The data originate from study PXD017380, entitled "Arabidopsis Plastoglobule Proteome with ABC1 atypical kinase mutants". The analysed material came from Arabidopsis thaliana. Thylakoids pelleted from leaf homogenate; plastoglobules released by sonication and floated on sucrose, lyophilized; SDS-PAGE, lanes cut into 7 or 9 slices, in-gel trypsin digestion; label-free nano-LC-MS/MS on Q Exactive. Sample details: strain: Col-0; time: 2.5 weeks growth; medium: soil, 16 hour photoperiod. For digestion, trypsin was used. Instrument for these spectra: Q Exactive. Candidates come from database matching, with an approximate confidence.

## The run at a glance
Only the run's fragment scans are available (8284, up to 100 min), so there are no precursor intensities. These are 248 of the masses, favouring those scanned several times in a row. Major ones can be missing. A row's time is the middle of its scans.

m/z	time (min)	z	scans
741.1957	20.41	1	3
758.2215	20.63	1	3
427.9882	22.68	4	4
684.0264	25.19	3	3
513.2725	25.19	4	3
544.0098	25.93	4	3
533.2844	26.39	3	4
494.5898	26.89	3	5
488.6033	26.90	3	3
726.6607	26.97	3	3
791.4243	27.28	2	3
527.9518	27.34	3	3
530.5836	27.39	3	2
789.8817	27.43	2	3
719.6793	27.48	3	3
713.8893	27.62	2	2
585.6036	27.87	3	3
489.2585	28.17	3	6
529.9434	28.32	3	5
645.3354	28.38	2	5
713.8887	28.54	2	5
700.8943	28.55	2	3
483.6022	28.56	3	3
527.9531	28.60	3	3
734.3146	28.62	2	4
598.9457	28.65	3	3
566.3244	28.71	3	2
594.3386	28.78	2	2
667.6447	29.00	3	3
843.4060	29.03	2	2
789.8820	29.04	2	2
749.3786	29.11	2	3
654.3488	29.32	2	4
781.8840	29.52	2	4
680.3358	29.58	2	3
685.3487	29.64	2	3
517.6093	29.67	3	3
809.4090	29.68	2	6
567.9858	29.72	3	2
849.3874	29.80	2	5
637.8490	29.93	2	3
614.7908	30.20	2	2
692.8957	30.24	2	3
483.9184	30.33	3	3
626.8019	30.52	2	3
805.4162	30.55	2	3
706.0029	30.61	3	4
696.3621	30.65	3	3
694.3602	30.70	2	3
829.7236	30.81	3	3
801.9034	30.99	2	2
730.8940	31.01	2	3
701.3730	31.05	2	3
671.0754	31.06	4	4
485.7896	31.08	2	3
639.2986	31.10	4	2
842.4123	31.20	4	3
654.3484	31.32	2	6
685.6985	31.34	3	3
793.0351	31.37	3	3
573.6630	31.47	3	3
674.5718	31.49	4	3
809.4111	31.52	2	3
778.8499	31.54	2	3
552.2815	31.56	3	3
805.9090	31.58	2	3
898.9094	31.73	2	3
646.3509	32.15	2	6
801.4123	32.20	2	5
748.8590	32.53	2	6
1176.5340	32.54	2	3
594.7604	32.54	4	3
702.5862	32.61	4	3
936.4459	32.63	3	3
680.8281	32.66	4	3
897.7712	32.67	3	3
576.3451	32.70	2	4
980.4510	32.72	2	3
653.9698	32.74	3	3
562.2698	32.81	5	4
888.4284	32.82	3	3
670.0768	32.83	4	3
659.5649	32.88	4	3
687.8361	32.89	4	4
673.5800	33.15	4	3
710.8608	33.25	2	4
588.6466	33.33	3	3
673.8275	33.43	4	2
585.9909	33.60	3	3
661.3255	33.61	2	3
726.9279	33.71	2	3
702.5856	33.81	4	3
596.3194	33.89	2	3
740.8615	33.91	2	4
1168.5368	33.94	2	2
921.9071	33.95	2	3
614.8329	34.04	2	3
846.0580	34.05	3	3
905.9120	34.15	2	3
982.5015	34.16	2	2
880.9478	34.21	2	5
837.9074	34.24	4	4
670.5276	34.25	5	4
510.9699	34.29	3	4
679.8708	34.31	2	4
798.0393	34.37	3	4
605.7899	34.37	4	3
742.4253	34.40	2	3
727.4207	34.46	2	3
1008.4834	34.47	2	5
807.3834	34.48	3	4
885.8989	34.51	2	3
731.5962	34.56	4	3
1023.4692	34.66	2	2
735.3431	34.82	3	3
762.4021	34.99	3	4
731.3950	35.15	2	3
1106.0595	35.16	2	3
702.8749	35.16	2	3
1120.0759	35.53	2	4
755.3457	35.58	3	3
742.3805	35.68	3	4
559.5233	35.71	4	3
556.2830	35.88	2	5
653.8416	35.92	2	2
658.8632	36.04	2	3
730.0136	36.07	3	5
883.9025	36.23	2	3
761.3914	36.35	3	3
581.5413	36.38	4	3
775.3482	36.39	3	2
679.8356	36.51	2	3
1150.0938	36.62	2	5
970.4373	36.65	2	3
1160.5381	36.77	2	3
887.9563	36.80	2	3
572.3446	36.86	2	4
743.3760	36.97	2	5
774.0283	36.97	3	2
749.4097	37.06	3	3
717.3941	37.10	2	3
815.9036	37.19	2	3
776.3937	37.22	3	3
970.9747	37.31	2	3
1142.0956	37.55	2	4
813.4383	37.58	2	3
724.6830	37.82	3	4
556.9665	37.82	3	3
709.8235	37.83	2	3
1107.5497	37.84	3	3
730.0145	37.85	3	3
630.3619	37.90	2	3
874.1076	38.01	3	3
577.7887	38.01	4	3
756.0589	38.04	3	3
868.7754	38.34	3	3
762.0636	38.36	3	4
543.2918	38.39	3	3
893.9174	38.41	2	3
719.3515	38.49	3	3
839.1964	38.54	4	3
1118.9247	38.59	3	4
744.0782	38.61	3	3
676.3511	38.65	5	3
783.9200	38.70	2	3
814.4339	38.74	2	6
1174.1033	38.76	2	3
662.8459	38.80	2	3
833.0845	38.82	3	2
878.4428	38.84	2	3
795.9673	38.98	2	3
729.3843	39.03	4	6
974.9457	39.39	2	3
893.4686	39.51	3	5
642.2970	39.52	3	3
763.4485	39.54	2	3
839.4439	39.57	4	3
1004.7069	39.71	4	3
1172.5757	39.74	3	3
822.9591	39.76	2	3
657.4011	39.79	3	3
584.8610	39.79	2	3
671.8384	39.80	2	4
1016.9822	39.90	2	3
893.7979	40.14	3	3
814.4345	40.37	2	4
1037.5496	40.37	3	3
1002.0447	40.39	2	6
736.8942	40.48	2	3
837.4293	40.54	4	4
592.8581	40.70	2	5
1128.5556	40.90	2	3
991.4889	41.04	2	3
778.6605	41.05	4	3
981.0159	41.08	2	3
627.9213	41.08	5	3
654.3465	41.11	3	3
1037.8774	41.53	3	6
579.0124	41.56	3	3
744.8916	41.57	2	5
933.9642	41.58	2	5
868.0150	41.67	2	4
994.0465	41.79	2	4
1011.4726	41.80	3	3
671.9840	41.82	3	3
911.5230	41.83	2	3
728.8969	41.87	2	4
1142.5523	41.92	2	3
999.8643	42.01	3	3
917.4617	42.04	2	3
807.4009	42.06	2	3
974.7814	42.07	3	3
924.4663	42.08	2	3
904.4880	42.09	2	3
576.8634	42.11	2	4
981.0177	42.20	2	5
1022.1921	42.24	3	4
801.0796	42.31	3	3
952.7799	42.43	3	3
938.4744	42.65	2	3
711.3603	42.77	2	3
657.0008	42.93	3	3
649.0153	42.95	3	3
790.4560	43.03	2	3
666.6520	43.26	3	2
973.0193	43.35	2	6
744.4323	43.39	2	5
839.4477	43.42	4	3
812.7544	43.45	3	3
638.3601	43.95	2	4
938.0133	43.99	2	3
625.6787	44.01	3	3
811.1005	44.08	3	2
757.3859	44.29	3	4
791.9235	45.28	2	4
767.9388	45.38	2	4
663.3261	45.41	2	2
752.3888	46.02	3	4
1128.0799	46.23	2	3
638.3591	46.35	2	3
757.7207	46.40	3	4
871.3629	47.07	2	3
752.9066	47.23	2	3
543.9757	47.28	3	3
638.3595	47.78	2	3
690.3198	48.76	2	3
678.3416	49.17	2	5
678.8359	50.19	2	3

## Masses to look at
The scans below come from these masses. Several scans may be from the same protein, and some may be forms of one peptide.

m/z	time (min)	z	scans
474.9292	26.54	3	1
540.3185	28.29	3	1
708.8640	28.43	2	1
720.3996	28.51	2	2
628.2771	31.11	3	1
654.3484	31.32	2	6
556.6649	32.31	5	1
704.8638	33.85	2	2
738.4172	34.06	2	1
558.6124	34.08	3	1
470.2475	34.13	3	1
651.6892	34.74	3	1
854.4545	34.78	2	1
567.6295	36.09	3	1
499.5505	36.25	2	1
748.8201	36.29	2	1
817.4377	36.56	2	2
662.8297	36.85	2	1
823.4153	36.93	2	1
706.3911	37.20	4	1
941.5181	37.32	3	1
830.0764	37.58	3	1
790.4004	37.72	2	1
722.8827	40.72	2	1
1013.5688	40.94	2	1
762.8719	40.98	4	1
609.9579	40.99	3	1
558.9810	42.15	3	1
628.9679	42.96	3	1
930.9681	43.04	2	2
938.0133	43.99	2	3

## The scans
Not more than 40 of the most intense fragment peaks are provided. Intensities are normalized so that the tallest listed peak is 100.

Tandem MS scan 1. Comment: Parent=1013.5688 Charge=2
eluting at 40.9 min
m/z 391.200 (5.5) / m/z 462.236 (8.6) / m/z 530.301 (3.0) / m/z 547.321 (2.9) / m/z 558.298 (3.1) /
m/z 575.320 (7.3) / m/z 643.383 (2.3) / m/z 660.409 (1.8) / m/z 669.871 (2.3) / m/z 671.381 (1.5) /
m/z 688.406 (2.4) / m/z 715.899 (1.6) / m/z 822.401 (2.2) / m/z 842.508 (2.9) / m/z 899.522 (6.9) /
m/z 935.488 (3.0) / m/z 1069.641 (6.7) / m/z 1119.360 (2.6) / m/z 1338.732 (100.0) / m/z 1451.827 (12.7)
Identified fragments:
- y8, 842.508
- y9 +G, 899.522
- y11 +GI, 1069.641
- y14 +PGD, 1338.732
- y14^2+, 669.871
- y15 +L, 1451.827
- b3 +YNI, 391.200
- b4 +A, 462.236
- b5 +L, 575.320
- b6 +L, 688.406
- b5-NH3, 558.298
- b6-NH3, 671.381
- a6, 660.409
Potential peptides:
1. YNIALLPGDGIGPEVISVAK | highly likely, 90%

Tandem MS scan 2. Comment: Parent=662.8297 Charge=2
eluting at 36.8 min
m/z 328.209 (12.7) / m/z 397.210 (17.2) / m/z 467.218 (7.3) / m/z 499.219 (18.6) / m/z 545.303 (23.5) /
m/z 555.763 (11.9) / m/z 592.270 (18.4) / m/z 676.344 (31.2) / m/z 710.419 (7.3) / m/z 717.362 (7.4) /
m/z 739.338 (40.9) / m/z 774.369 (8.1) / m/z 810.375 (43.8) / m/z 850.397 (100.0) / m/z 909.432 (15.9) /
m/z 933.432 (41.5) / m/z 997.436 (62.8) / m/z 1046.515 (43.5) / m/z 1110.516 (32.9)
Identified fragments:
- y5, 545.303
- y6 +M, 676.344
- y7 +C(pam), 850.397
- y8 +M(ox), 997.436
- y8^2+, 499.219
- y9 +L, 1110.516
- y9^2+, 555.763
- y8-CH4SO, 933.432
- y8-CH4SO^2+, 467.218
- y9-CH4SO, 1046.515
Potential peptides:
1. TLLM(ox)C(pam)MGEALR | highly likely, 90%

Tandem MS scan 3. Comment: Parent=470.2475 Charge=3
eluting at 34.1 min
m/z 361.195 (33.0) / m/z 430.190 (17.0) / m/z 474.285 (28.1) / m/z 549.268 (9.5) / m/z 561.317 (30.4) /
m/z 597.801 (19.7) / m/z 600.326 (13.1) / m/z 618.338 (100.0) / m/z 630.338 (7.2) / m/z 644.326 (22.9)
Identified fragments:
- y3 +LWR, 474.285
- y4 +S, 561.317
- y5 +G, 618.338
- y10^2+, 597.801
- b6, 644.326
- y5-H2O, 600.326
Potential peptides:
1. TIKDEGFGSLWR | almost certain, 99%

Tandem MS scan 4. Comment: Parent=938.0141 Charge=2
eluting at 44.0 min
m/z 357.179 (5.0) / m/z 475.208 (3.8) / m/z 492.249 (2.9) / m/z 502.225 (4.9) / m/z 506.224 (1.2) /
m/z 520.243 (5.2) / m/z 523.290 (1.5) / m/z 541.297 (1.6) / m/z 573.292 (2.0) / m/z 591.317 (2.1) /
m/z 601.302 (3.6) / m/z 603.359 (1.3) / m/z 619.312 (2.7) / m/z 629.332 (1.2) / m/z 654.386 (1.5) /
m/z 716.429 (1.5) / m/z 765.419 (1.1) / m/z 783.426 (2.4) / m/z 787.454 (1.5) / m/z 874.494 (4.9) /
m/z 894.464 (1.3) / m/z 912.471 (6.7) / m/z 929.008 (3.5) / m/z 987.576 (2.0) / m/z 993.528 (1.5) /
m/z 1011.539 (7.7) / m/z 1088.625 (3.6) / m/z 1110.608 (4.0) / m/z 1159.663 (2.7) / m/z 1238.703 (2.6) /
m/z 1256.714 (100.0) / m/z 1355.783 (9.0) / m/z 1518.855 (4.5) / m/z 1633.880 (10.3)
Identified fragments:
- y6, 716.429
- y7 +A, 787.454
- y8 +S, 874.494
- y9 +I, 987.576
- y10 +T, 1088.625
- y11 +A, 1159.663
- y12 +P, 1256.714
- y13 +V, 1355.783
- y14 +Y, 1518.855
- y15 +D, 1633.880
- b3 +QLD, 357.179
- b4 +Y, 520.243
- b5 +V, 619.312
- y12-H2O, 1238.703
- b5-H2O, 601.302
- a4, 492.249
- a5, 591.317
- prec-H2O^2+, 929.008
- PATISA internal, 541.297
Potential peptides:
1. QLDYVPATISALEEVVK | almost certain, 99%

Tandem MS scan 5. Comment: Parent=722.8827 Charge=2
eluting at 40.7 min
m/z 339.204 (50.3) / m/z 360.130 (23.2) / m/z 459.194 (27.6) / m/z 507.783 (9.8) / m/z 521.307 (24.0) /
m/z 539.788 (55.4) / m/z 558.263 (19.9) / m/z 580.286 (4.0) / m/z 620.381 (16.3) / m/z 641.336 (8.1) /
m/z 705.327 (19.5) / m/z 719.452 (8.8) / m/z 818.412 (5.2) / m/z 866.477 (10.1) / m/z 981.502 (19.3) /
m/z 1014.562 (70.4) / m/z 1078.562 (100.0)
Identified fragments:
- y4, 521.307
- y5 +V, 620.381
- y6 +V, 719.452
- y7 +M(ox), 866.477
- y8 +D, 981.502
- y9 +P, 1078.562
- y9^2+, 539.788
- y9-CH4SO, 1014.562
- y9-CH4SO^2+, 507.783
- VPDM(ox) internal, 459.194
- PDM(ox)VV internal, 558.263
- PDM(ox)VVF internal, 705.327
Potential peptides:
1. (pyro)-QVGVPDM(ox)VVFLNK | almost certain, 99%

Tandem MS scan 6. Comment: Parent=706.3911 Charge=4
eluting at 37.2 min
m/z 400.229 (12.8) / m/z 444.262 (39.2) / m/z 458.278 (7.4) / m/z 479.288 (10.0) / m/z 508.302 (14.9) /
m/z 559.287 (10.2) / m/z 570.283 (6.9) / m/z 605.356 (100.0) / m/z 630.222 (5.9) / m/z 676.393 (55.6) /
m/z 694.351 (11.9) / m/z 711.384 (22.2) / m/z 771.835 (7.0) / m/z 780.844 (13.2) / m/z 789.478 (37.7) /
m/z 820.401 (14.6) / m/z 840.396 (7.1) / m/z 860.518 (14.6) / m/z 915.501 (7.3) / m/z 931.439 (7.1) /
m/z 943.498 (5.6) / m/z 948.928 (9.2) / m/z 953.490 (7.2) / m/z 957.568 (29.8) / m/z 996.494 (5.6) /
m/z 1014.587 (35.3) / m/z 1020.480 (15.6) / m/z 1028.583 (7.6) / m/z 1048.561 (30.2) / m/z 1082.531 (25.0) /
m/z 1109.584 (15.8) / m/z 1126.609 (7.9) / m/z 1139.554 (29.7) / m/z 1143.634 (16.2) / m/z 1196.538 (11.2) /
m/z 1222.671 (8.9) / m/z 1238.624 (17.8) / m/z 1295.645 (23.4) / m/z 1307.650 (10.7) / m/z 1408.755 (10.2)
Identified fragments:
- y4, 508.302
- y5 +P, 605.356
- y6 +A, 676.393
- y7 +L, 789.478
- y8 +A, 860.518
- y9 +P, 957.568
- y9^2+, 479.288
- y10 +G, 1014.587
- y11 +E, 1143.634
- y18^2+, 943.498
- y20^2+ +PL, 1048.561
- y22^2+ +GV, 1126.609
Potential peptides:
1. ATTALLGVPLGHNSSFLEGPALAPPHVR | highly likely, 90%

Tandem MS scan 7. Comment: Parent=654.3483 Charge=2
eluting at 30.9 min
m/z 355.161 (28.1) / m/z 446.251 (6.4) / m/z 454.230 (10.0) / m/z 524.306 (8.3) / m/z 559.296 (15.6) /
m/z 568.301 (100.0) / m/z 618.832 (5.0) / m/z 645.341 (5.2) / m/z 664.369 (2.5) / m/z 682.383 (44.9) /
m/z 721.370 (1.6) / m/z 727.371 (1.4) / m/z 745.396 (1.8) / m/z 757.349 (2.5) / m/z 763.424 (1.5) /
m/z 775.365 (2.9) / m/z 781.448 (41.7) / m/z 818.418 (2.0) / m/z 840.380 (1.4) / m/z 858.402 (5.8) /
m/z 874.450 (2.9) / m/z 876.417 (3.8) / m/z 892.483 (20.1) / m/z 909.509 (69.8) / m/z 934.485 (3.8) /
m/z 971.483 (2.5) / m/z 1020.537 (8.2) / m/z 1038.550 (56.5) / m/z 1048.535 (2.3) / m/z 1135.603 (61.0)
Identified fragments:
- y4, 524.306
- y6 +AS, 682.383
- y7 +V, 781.448
- y8 +Q, 909.509
- y9 +E, 1038.550
- y10 +P, 1135.603
- y10^2+, 568.301
- y11^2+ +T, 618.832
- y6-H2O, 664.369
- y7-H2O, 763.424
- y8-NH3, 892.483
- y8-H2O^2+, 446.251
- y9-H2O, 1020.537
- y10-H2O^2+, 559.296
- prec-H2O^2+, 645.341
- PEQ internal, 355.161
- PEQV internal, 454.230
Potential peptides:
1. ATPEQVASYTLK | almost certain, 99%

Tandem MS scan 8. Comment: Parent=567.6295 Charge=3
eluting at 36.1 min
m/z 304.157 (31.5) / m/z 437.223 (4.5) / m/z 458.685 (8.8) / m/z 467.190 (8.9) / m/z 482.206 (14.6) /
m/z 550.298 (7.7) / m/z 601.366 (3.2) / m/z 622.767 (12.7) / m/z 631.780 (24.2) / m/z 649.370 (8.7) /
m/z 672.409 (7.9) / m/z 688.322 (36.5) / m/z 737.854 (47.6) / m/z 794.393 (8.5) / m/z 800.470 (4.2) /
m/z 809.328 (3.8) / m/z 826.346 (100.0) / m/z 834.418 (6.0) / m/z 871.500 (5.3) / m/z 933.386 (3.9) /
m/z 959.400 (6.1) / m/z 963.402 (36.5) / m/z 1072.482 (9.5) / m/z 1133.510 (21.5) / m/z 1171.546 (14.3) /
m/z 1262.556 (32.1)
Identified fragments:
- y6, 826.346
- y7 +H, 963.402
- y7^2+, 482.206
- y9 +GL, 1133.510
- y10 +E, 1262.556
- y10^2+, 631.780
- y11^2+ +I, 688.322
- y12^2+ +V, 737.854
- y13^2+ +L, 794.393
- y6-NH3, 809.328
- y10-H2O^2+, 622.767
Potential peptides:
1. ILVIEGLHPM(diox)FDER | highly likely, 85%

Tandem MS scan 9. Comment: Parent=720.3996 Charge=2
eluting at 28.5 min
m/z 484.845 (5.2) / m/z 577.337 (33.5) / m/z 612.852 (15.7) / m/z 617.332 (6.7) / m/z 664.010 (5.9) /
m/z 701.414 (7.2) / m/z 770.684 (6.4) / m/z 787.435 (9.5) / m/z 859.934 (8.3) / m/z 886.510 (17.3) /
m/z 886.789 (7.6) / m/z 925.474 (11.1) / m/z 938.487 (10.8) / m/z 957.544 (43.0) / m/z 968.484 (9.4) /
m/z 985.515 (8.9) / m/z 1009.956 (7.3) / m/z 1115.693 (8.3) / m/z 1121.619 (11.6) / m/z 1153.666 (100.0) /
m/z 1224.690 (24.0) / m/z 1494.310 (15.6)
Identified fragments:
- y7, 787.435
- y8 +V, 886.510
- y9 +A, 957.544
- y11 +PV, 1153.666
- y11^2+, 577.337
- y12 +A, 1224.690
- y12^2+, 612.852
Potential peptides:
1. SQAPVAVQENGLVK | highly likely, 90%

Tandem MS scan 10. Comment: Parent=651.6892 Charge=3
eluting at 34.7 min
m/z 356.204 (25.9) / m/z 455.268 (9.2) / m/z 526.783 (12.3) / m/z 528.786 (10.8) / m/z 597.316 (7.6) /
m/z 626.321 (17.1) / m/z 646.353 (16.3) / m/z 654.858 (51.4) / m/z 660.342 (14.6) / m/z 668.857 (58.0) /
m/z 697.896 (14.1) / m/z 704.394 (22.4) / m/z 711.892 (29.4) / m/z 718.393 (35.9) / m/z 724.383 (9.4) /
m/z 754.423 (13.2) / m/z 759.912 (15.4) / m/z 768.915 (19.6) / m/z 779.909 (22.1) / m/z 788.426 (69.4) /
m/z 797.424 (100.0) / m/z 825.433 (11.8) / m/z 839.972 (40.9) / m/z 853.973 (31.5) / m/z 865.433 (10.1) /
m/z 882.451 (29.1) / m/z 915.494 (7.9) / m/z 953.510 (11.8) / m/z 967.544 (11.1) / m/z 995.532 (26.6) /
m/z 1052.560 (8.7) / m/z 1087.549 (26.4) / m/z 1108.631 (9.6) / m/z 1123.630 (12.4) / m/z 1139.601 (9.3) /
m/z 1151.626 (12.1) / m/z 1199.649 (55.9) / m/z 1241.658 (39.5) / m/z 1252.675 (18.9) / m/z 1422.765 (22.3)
Identified fragments:
- y7, 754.423
- y11, 1241.658
- b5, 455.268
- b11, 1199.649
- b12^2+ +H, 668.857
- b13^2+ +V, 718.393
- b14^2+ +T, 768.915
- b15^2+ +G, 797.424
- b16^2+ +L, 853.973
- b12-NH3^2+, 660.342
- b14-H2O^2+, 759.912
- b15-H2O^2+, 788.426
- PIYNHV internal, 724.383
Potential peptides:
1. NGIAVEKPIYNHVTGLLD | highly likely, 90%

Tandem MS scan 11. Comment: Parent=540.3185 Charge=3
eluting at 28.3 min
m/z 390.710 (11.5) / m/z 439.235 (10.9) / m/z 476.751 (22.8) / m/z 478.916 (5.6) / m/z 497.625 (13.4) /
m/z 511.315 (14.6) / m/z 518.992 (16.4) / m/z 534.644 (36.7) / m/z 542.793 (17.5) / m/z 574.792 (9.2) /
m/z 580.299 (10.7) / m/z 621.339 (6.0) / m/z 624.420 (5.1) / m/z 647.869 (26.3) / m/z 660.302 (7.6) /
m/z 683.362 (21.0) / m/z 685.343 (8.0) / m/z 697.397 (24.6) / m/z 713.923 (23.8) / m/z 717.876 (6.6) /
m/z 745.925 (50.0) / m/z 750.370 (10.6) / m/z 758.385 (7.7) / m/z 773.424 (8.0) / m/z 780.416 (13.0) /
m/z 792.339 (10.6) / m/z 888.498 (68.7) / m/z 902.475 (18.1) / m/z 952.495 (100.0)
Identified fragments:
- y5, 685.343
- y8 +PGI, 952.495
- y8^2+, 476.751
- y11^2+ +TLK, 647.869
- y12^2+ +V, 697.397
- y13^2+ +P, 745.925
- y5-CH4SO, 621.339
- y6-H2O, 780.416
- y6-H2O^2+, 390.710
- y8-CH4SO, 888.498
- b13-H2O^2+, 713.923
- prec-NH3^3+, 534.644
Potential peptides:
1. KPVTLKPGIM(ox)SYLR | highly likely, 90%

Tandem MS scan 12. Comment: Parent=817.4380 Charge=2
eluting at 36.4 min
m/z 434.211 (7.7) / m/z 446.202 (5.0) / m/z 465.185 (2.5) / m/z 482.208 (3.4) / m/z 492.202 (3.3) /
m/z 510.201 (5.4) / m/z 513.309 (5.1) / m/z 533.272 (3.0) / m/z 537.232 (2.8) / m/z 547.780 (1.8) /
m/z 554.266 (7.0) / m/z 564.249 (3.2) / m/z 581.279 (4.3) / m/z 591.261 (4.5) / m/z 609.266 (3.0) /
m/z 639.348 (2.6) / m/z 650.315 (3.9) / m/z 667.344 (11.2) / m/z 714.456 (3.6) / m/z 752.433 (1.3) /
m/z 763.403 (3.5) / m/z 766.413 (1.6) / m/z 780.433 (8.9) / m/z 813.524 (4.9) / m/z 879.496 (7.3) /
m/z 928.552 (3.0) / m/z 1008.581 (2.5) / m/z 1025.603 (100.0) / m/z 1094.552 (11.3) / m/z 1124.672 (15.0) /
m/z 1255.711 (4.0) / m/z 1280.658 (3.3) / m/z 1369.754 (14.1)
Identified fragments:
- y6, 714.456
- y7 +V, 813.524
- y8 +D, 928.552
- y9 +P, 1025.603
- y9^2+, 513.309
- y10 +V, 1124.672
- y11 +M, 1255.711
- y13 +GG, 1369.754
- b5, 510.201
- b6 +V, 609.266
- y9-NH3, 1008.581
- b6-H2O, 591.261
- a5, 482.208
- a6, 581.279
- PDVNQI internal, 667.344
Potential peptides:
1. YTGGMVPDVNQIIVK | almost certain, 99%

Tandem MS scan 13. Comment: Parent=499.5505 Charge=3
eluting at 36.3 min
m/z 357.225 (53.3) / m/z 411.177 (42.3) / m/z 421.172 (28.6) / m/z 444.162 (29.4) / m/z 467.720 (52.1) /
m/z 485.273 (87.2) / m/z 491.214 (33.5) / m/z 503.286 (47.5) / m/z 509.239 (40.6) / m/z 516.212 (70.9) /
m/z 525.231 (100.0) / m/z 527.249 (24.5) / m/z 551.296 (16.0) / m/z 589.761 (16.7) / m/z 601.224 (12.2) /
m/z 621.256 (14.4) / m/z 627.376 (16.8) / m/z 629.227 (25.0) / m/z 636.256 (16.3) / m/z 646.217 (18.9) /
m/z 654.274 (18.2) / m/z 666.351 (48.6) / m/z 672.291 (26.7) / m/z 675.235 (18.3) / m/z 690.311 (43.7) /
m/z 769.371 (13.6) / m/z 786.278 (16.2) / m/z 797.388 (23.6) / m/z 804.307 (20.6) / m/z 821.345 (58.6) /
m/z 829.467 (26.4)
Identified fragments:
- y4, 527.249
- y5 +Y, 690.311
- y6 +M, 821.345
- y6^2+, 411.177
- y7^2+ +L, 467.720
- y8^2+ +D, 525.231
- y4-H2O, 509.239
- y5-H2O, 672.291
- y6-NH3, 804.307
- y9-H2O^2+, 589.761
- DFDL internal, 491.214
Potential peptides:
1. ANDFDLMYEQVK with an aluminium ion in place of three protons (+23.958 Da); the site is not settled | about even, 40%

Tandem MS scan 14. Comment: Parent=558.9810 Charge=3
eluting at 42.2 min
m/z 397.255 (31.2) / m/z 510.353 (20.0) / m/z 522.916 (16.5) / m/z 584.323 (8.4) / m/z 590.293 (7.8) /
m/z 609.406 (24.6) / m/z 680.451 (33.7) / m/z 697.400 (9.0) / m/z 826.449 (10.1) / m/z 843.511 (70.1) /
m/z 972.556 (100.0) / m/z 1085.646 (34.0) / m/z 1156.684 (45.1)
Identified fragments:
- y3 +HLK, 397.255
- y5 +VL, 609.406
- y6 +A, 680.451
- y7 +Y, 843.511
- y8 +E, 972.556
- y9 +I, 1085.646
- y10 +A, 1156.684
- b7, 590.293
Potential peptides:
1. YAGVGAAIEYAVLHLK | highly likely, 90%

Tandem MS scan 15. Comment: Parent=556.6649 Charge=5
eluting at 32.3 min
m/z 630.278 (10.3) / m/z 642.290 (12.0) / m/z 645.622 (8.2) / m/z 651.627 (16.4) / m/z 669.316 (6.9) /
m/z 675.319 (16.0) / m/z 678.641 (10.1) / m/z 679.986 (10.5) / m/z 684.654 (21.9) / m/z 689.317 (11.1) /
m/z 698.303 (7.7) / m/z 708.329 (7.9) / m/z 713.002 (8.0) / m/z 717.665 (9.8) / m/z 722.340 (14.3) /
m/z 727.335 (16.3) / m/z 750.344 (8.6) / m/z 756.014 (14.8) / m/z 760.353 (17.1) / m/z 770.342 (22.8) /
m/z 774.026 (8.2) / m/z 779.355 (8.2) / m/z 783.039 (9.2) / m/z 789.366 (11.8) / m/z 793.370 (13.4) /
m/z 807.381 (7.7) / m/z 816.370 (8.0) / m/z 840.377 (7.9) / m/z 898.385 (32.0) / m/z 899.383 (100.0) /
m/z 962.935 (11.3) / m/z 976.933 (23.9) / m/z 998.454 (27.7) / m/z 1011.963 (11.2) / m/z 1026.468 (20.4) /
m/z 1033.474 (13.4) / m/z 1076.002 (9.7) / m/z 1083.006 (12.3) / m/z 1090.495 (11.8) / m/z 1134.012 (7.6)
Identified fragments: no ion series assigned
Potential peptides: no peptide assigned

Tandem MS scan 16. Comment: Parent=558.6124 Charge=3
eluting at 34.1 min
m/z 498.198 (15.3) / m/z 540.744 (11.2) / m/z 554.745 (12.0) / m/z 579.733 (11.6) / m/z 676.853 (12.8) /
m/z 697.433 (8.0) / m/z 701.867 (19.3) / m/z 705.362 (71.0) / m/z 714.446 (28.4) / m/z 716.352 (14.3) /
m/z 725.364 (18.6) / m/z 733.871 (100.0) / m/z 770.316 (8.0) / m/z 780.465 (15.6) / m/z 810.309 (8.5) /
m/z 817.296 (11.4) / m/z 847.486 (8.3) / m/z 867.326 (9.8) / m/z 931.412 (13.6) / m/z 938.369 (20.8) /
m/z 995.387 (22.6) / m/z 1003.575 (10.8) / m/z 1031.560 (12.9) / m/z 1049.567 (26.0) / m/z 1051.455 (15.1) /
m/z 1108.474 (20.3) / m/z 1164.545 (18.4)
Identified fragments:
- y6, 714.446
- y9 +PD(al)V, 1049.567
- y12^2+ +GM(ox)V, 676.853
- y13^2+ +G, 705.362
- y6-NH3, 697.433
- y9-H2O, 1031.560
Potential peptides:
1. YTGGM(ox)VPDVNQIIVK plus an aluminium ion in place of three protons (+23.958 Da), site not determined | about even, 40%

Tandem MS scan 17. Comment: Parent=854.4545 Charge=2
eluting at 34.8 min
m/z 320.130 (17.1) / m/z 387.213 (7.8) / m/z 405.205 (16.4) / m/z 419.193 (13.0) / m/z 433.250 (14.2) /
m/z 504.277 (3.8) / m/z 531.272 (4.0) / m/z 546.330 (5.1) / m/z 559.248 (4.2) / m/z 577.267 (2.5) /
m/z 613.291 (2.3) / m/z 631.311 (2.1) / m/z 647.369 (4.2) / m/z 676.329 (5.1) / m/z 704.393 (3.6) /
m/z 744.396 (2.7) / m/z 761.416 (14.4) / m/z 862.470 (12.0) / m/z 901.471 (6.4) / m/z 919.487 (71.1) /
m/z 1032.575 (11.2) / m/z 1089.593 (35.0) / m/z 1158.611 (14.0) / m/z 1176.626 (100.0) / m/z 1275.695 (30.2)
Identified fragments:
- y6, 546.330
- y7 +T, 647.369
- y8 +G, 704.393
- y9 +G, 761.416
- y10 +T, 862.470
- y11 +G, 919.487
- y12 +I, 1032.575
- y13 +G, 1089.593
- y14 +S, 1176.626
- y15 +V, 1275.695
- b7, 676.329
- y9-NH3, 744.396
- y11-H2O, 901.471
- y14-H2O, 1158.611
- DGFV internal, 419.193
Potential peptides:
1. IDGFVSGIGTGGTITGAGK | almost certain, 99%

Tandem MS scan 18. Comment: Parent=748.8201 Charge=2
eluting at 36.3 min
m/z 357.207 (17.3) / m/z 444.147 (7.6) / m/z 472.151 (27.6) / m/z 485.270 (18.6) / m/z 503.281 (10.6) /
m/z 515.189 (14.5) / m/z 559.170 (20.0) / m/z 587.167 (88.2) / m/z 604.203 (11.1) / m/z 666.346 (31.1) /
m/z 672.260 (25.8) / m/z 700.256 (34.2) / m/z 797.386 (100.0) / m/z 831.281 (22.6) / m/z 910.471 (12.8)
Identified fragments:
- y4, 503.281
- y5 +Y, 666.346
- y6 +M, 797.386
- y7 +L, 910.471
- b5, 587.167
- b6 +L, 700.256
- y4-H2O, 485.270
- a5, 559.170
- a6, 672.260
Potential peptides:
1. ANDFDLMYEQVK plus an aluminium ion in place of three protons (+23.958 Da), site not determined | about even, 40%

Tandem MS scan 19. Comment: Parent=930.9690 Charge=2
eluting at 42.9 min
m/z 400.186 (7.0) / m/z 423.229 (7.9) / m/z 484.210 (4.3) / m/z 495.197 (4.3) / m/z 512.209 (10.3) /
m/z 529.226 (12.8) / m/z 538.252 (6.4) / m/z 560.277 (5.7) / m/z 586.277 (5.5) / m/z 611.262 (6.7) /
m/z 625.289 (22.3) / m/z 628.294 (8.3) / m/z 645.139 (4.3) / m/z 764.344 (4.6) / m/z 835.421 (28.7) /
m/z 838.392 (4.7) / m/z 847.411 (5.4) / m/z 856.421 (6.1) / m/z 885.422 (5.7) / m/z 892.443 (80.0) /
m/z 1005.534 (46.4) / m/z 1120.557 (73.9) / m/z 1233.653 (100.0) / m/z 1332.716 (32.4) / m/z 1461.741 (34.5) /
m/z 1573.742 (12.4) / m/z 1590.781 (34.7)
Identified fragments:
- y3 +FEK, 423.229
- y4 +D, 538.252
- y5 +S, 625.289
- y7 +PL, 835.421
- y8 +G, 892.443
- y9 +L, 1005.534
- y10 +D, 1120.557
- y11 +L, 1233.653
- y12 +V, 1332.716
- y13 +E, 1461.741
- y14 +E, 1590.781
- b4, 400.186
- b5 +E, 529.226
- b6 +V, 628.294
- b8 +LD, 856.421
- y14-NH3, 1573.742
- b6-NH3, 611.262
- b8-H2O, 838.392
- PLSDF internal, 560.277
Potential peptides:
1. NGVEEVLDLGPLSDFEK | almost certain, 99%

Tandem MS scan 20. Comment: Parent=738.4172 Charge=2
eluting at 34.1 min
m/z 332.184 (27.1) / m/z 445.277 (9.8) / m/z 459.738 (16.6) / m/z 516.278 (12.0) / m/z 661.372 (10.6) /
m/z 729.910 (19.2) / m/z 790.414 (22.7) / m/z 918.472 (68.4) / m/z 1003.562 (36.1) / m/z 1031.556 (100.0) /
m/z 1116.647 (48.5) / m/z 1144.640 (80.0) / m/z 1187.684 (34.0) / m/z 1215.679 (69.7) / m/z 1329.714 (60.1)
Identified fragments:
- y4, 445.277
- b5, 661.372
- b6 +E, 790.414
- b7 +Q, 918.472
- b7^2+, 459.738
- b8 +L, 1031.556
- b8^2+, 516.278
- b9 +I, 1144.640
- b10 +A, 1215.679
- b11 +N, 1329.714
- a8, 1003.562
- a9, 1116.647
- a10, 1187.684
- prec-NH3^2+, 729.910
Potential peptides:
1. IRDLYEQLIANK | almost certain, 99%

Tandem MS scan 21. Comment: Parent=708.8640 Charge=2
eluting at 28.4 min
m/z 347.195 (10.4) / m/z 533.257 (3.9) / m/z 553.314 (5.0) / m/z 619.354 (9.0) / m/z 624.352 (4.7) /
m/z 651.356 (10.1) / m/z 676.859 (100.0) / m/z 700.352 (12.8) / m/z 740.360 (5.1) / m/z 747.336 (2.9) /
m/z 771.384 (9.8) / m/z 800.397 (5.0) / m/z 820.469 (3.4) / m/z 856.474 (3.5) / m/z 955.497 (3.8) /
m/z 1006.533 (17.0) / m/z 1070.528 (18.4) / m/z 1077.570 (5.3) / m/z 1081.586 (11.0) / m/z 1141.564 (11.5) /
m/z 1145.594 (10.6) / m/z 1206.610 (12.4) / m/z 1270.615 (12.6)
Identified fragments:
- y3 +AEK, 347.195
- y5 +AD, 533.257
- y11, 1145.594
- y12^2+ +R, 651.356
- b5, 553.314
- b6 +A, 624.352
- b7 +M(ox), 771.384
- b9 +IA, 955.497
- b10 +D, 1070.528
- b11 +A, 1141.564
- b12 +E, 1270.615
- y11-CH4SO, 1081.586
- y12-CH4SO^2+, 619.354
- b8-CH4SO, 820.469
- b10-CH4SO, 1006.533
- b11-CH4SO, 1077.570
- b12-CH4SO, 1206.610
- prec-NH3^2+, 700.352
Potential peptides:
1. DRPAIAM(ox)IADAEK | almost certain, 99%

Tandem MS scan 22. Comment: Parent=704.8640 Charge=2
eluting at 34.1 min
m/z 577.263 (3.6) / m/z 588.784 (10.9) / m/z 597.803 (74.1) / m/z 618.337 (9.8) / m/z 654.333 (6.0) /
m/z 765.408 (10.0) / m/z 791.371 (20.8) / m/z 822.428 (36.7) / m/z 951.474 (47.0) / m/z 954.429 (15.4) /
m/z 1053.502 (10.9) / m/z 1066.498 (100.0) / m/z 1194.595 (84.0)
Identified fragments:
- y5, 618.337
- y6 +F, 765.408
- y7 +G, 822.428
- y8 +E, 951.474
- y9 +D, 1066.498
- y10 +K, 1194.595
- y10^2+, 597.803
Potential peptides:
1. TIKDEGFGSLWR | highly likely, 90%

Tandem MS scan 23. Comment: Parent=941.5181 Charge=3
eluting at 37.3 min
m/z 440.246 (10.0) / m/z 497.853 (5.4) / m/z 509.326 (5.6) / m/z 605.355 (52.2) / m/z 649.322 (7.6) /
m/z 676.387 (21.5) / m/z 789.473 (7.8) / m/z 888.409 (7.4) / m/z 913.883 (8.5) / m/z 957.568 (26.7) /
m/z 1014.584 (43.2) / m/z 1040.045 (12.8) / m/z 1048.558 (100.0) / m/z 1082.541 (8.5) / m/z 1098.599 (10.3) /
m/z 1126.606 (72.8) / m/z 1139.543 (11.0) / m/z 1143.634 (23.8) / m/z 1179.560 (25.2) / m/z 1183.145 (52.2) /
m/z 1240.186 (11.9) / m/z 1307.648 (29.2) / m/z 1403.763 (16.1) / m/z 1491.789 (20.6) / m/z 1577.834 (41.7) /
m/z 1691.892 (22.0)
The same neutral mass as scan 6, at another charge and at about the same time. Shared peaks include that scan's y5, y6, y7, y9, y10, y11, y20^2+ and y22^2+.
Identified fragments:
- y5, 605.355
- y6 +A, 676.387
- y7 +L, 789.473
- y9 +PA, 957.568
- y10 +G, 1014.584
- y11 +E, 1143.634
- y13 +FL, 1403.763
- y15 +SS, 1577.834
- y16 +N, 1691.892
- y20^2+, 1048.558
- y22^2+ +GV, 1126.606
- y23^2+ +L, 1183.145
- y20-NH3^2+, 1040.045
- b5-H2O, 440.246
Potential peptides:
1. ATTALLGVPLGHNSSFLEGPALAPPHVR | highly likely, 90%

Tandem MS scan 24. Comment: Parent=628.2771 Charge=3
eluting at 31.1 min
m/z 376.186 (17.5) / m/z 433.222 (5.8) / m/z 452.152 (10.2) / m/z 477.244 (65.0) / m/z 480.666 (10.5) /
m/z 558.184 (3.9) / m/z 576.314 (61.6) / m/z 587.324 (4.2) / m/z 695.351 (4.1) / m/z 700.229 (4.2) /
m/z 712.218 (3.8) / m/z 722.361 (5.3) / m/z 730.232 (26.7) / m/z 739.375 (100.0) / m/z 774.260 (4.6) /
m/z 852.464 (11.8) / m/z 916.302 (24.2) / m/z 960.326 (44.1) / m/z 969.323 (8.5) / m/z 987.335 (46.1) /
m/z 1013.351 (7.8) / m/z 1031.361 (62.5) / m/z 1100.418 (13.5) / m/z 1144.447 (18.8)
Identified fragments:
- y4, 477.244
- y5 +V, 576.314
- y6 +Y, 739.375
- y7 +I, 852.464
- b5, 558.184
- b7 +TD, 774.260
- b9 +EG, 960.326
- b10 +A, 1031.361
- b11 +I, 1144.447
- b10-H2O, 1013.351
Potential peptides:
1. SAEM(ox)VTDEGAIYVTSNR plus an aluminium ion in place of three protons (+23.958 Da), site not determined | about even, 40%

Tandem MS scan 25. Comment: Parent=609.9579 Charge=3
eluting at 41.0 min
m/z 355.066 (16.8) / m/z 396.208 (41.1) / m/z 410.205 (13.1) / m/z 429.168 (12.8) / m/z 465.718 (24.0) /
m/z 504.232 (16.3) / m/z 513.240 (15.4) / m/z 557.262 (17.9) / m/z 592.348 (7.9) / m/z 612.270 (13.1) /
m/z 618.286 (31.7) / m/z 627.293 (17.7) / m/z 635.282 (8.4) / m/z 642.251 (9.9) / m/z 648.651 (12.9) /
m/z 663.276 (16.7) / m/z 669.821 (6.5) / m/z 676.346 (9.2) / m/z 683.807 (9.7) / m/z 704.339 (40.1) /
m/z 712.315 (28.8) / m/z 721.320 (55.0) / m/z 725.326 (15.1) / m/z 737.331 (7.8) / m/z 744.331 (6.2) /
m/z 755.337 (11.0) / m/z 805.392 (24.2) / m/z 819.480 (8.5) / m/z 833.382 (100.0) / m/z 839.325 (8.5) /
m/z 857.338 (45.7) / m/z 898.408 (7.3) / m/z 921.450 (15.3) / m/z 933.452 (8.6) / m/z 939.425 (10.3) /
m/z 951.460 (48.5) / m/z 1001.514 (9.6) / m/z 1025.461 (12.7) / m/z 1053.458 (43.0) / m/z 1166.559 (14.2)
Identified fragments:
- b5, 557.262
- b6 +F, 704.339
- b7 +E(al), 857.338
- b7^2+, 429.168
- b9 +PV, 1053.458
- b11^2+ +LS, 627.293
- b7-H2O, 839.325
- b11-H2O^2+, 618.286
- b12-H2O^2+, 683.807
- a6, 676.346
- a9, 1025.461
Potential peptides:
1. GIDRDFEPVLSMTPLN with an aluminium ion in place of three protons (+23.958 Da) (unlocalised) | about even, 40%

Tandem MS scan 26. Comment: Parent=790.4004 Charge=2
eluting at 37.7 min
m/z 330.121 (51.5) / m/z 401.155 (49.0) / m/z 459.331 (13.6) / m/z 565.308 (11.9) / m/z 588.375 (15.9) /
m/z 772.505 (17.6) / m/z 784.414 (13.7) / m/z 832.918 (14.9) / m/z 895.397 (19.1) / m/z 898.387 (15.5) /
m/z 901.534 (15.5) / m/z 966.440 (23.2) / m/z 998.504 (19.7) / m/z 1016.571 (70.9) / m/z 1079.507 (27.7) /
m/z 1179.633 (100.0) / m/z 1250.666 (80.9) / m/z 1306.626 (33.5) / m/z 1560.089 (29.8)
Identified fragments:
- y4, 459.331
- y5 +E, 588.375
- y7 +AI, 772.505
- y8 +E, 901.534
- y9 +D, 1016.571
- y10 +Y, 1179.633
- y11 +A, 1250.666
Potential peptides:
1. (ac)-GTEAYDEAIEALKK | almost certain, 99%

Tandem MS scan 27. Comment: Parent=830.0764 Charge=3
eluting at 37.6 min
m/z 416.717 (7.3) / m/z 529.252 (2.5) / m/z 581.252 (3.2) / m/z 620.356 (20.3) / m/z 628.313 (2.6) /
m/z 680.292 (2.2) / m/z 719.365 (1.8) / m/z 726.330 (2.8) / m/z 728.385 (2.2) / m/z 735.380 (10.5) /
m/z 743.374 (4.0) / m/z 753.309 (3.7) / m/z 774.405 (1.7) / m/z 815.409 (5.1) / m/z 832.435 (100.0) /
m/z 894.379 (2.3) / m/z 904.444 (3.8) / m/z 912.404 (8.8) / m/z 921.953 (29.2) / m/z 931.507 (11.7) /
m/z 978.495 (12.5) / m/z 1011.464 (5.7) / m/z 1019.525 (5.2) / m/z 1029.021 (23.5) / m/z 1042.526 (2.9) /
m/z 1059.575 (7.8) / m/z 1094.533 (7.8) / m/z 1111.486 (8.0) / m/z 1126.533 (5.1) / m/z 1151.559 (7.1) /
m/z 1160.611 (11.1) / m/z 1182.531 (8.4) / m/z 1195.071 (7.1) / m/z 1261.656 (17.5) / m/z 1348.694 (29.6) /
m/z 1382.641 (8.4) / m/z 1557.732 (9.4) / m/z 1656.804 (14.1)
Identified fragments:
- y5, 620.356
- y6 +D, 735.380
- y7 +P, 832.435
- y7^2+, 416.717
- y8 +V, 931.507
- y9 +Q, 1059.575
- y10 +T, 1160.611
- y11 +T, 1261.656
- y12 +S, 1348.694
- y13^2+ +H, 743.374
- y16^2+ +WGN, 921.953
- y17^2+ +I, 978.495
- y18^2+ +T, 1029.021
- y19^2+ +M, 1094.533
- y20^2+ +N, 1151.559
- y21^2+ +S, 1195.071
- b14, 1557.732
- b15 +V, 1656.804
- y7-NH3, 815.409
- y9-NH3, 1042.526
- b6-H2O, 628.313
Potential peptides:
1. VSNMTIWGNHSTTQVPDFLNAR | almost certain, 99%

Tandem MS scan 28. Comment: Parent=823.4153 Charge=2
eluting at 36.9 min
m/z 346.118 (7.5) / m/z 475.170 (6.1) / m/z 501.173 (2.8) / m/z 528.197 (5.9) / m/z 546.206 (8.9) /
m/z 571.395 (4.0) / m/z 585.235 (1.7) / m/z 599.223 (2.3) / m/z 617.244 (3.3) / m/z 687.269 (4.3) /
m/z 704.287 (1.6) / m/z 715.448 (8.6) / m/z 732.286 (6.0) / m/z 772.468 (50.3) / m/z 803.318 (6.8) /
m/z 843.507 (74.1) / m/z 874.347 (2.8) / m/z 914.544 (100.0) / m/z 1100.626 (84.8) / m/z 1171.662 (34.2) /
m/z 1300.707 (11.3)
Identified fragments:
- y5, 571.395
- y7 +GS, 715.448
- y8 +G, 772.468
- y9 +A, 843.507
- y10 +A, 914.544
- y11 +W, 1100.626
- y12 +A, 1171.662
- y13 +E, 1300.707
- b4, 475.170
- b5 +A, 546.206
- b6 +W, 732.286
- b7 +A, 803.318
- b5-H2O, 528.197
- a6, 704.287
Potential peptides:
1. SEEEAWAAGGSGILLR | almost certain, 99%

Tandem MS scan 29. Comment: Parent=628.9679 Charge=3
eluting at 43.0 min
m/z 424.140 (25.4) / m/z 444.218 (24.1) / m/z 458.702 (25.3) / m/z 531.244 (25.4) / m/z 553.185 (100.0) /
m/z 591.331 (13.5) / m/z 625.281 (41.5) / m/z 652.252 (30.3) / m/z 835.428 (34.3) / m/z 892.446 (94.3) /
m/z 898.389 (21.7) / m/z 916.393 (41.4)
Identified fragments:
- y5, 625.281
- y7 +PL, 835.428
- y8 +G, 892.446
- b4, 424.140
- b5 +E, 553.185
- b6 +V, 652.252
Potential peptides:
1. NGVEEVLDLGPLSDFEK and an aluminium ion in place of three protons (+23.958 Da), position not fixed by the fragments | about even, 40%

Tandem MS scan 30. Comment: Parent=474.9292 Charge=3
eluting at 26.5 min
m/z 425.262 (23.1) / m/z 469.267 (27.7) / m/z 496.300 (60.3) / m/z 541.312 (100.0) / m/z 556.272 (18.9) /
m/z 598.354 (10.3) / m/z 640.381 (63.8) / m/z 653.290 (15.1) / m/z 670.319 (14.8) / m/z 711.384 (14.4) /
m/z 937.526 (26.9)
Identified fragments:
- y5, 541.312
- y6 +V, 640.381
- b5, 556.272
- b6 +N, 670.319
- b6-NH3, 653.290
Potential peptides:
1. LQENANLVGSHLK | highly likely, 90%

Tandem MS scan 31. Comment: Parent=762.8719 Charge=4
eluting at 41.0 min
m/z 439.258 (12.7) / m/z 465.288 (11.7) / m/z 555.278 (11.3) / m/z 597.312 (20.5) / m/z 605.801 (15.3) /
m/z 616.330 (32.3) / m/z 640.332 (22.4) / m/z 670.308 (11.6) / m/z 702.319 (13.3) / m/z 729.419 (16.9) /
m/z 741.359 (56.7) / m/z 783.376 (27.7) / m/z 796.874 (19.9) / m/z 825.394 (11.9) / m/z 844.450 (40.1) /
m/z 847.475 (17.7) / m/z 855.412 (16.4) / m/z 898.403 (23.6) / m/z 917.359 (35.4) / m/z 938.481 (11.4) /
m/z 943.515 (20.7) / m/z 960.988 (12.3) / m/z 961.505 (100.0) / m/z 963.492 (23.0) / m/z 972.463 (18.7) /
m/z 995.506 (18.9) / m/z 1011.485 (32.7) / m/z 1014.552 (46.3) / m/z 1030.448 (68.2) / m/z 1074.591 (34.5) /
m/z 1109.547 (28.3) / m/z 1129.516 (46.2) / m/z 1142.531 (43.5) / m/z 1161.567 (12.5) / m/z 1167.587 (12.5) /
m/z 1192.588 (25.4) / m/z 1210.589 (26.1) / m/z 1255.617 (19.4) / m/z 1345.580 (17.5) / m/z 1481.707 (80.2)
Identified fragments:
- y5, 597.312
- y7 +GE, 783.376
- y8 +D, 898.403
- y9 +L, 1011.485
- y10 +M, 1142.531
- y11 +I, 1255.617
- y13 +PE, 1481.707
- y13^2+, 741.359
- y15^2+ +VE, 855.412
- b9, 917.359
- b10 +L, 1030.448
- b11 +V, 1129.516
- y14-H2O^2+, 796.874
- PIVE internal, 439.258
Potential peptides:
1. YAAISQDSGLVPIVEPEIMLDGEHGIDR + an aluminium ion in place of three protons (+23.958 Da) (site open) | about even, 40%

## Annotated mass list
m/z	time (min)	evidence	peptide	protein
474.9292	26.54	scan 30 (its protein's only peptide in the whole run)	LQENANLVGSHLK	At3g08860 (rests on one peptide)
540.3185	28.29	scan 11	KPVTLKPGIM(ox)SYLR	PNSB2
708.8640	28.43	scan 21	DRPAIAM(ox)IADAEK	CYSC1
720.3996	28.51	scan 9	SQAPVAVQENGLVK	At5g58330
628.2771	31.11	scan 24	SAEM(ox)VTDEGAIYVTSNR, carrying an aluminium ion in place of three protons (+23.958 Da) at an undetermined site (only a guess)	HCF136, if the peptide is right
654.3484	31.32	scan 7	ATPEQVASYTLK	FBA1
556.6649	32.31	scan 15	unknown	-
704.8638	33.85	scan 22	TIKDEGFGSLWR	AAC1
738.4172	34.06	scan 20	IRDLYEQLIANK	At1g32060
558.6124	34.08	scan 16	YTGGM(ox)VPDVNQIIVK with an aluminium ion in place of three protons (+23.958 Da) (unlocalised) (only a guess)	At3g55800, if the peptide is right
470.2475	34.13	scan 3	TIKDEGFGSLWR	AAC1
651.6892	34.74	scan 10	NGIAVEKPIYNHVTGLLD	At1g32060
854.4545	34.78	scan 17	IDGFVSGIGTGGTITGAGK	OASA1
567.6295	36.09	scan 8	ILVIEGLHPM(diox)FDER	At1g32060
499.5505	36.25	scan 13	ANDFDLMYEQVK with an aluminium ion in place of three protons (+23.958 Da); the site is not settled (only a guess)	At1g32060, if the peptide is right
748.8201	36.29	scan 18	ANDFDLMYEQVK with an aluminium ion in place of three protons (+23.958 Da) (unlocalised) (only a guess)	At1g32060, if the peptide is right
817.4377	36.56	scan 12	YTGGMVPDVNQIIVK	At3g55800
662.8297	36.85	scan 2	TLLM(ox)C(pam)MGEALR	At3g55800
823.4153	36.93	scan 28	SEEEAWAAGGSGILLR	HCF136
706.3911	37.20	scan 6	ATTALLGVPLGHNSSFLEGPALAPPHVR	ARGAH2
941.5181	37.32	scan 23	ATTALLGVPLGHNSSFLEGPALAPPHVR	ARGAH2
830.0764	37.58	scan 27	VSNMTIWGNHSTTQVPDFLNAR	At5g58330
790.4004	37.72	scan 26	(ac)-GTEAYDEAIEALKK	BCA1
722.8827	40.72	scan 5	(pyro)-QVGVPDM(ox)VVFLNK	TUFA
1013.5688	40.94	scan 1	YNIALLPGDGIGPEVISVAK	IMDH1
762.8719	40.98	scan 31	YAAISQDSGLVPIVEPEIMLDGEHGIDR plus an aluminium ion in place of three protons (+23.958 Da), site not determined (only a guess)	FBA1, if the peptide is right
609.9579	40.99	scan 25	GIDRDFEPVLSMTPLN with an aluminium ion in place of three protons (+23.958 Da); the site is not settled (only a guess)	psbC, if the peptide is right
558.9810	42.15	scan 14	YAGVGAAIEYAVLHLK	BCA2
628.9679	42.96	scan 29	NGVEEVLDLGPLSDFEK with an aluminium ion in place of three protons (+23.958 Da); the site is not settled (only a guess)	At1g53240 (or a close relative), if the peptide is right
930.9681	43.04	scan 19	NGVEEVLDLGPLSDFEK	At1g53240 (or a close relative)
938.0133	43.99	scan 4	QLDYVPATISALEEVVK	GLO2 (or a close relative)

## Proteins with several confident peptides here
- Scans 2 and 12: 2 peptides of Sedoheptulose-1,7-bisphosphatase, chloroplastic (At3g55800, P46283). These scans cover residues 95-105 and 291-305 of its 393 residues. Scan 16 may belong here too.
- Scans 8, 10 and 20: 3 peptides of Phosphoribulokinase, chloroplastic (At1g32060, P25697). These scans cover residues 139-156, 166-179 and 375-386 of its 395 residues. Scans 13 and 18 may belong here too.
- Scans 9 and 27: 2 peptides of Malate dehydrogenase [NADP], chloroplastic (At5g58330, Q8H1E2). These scans cover residues 59-72 and 273-294 of its 443 residues.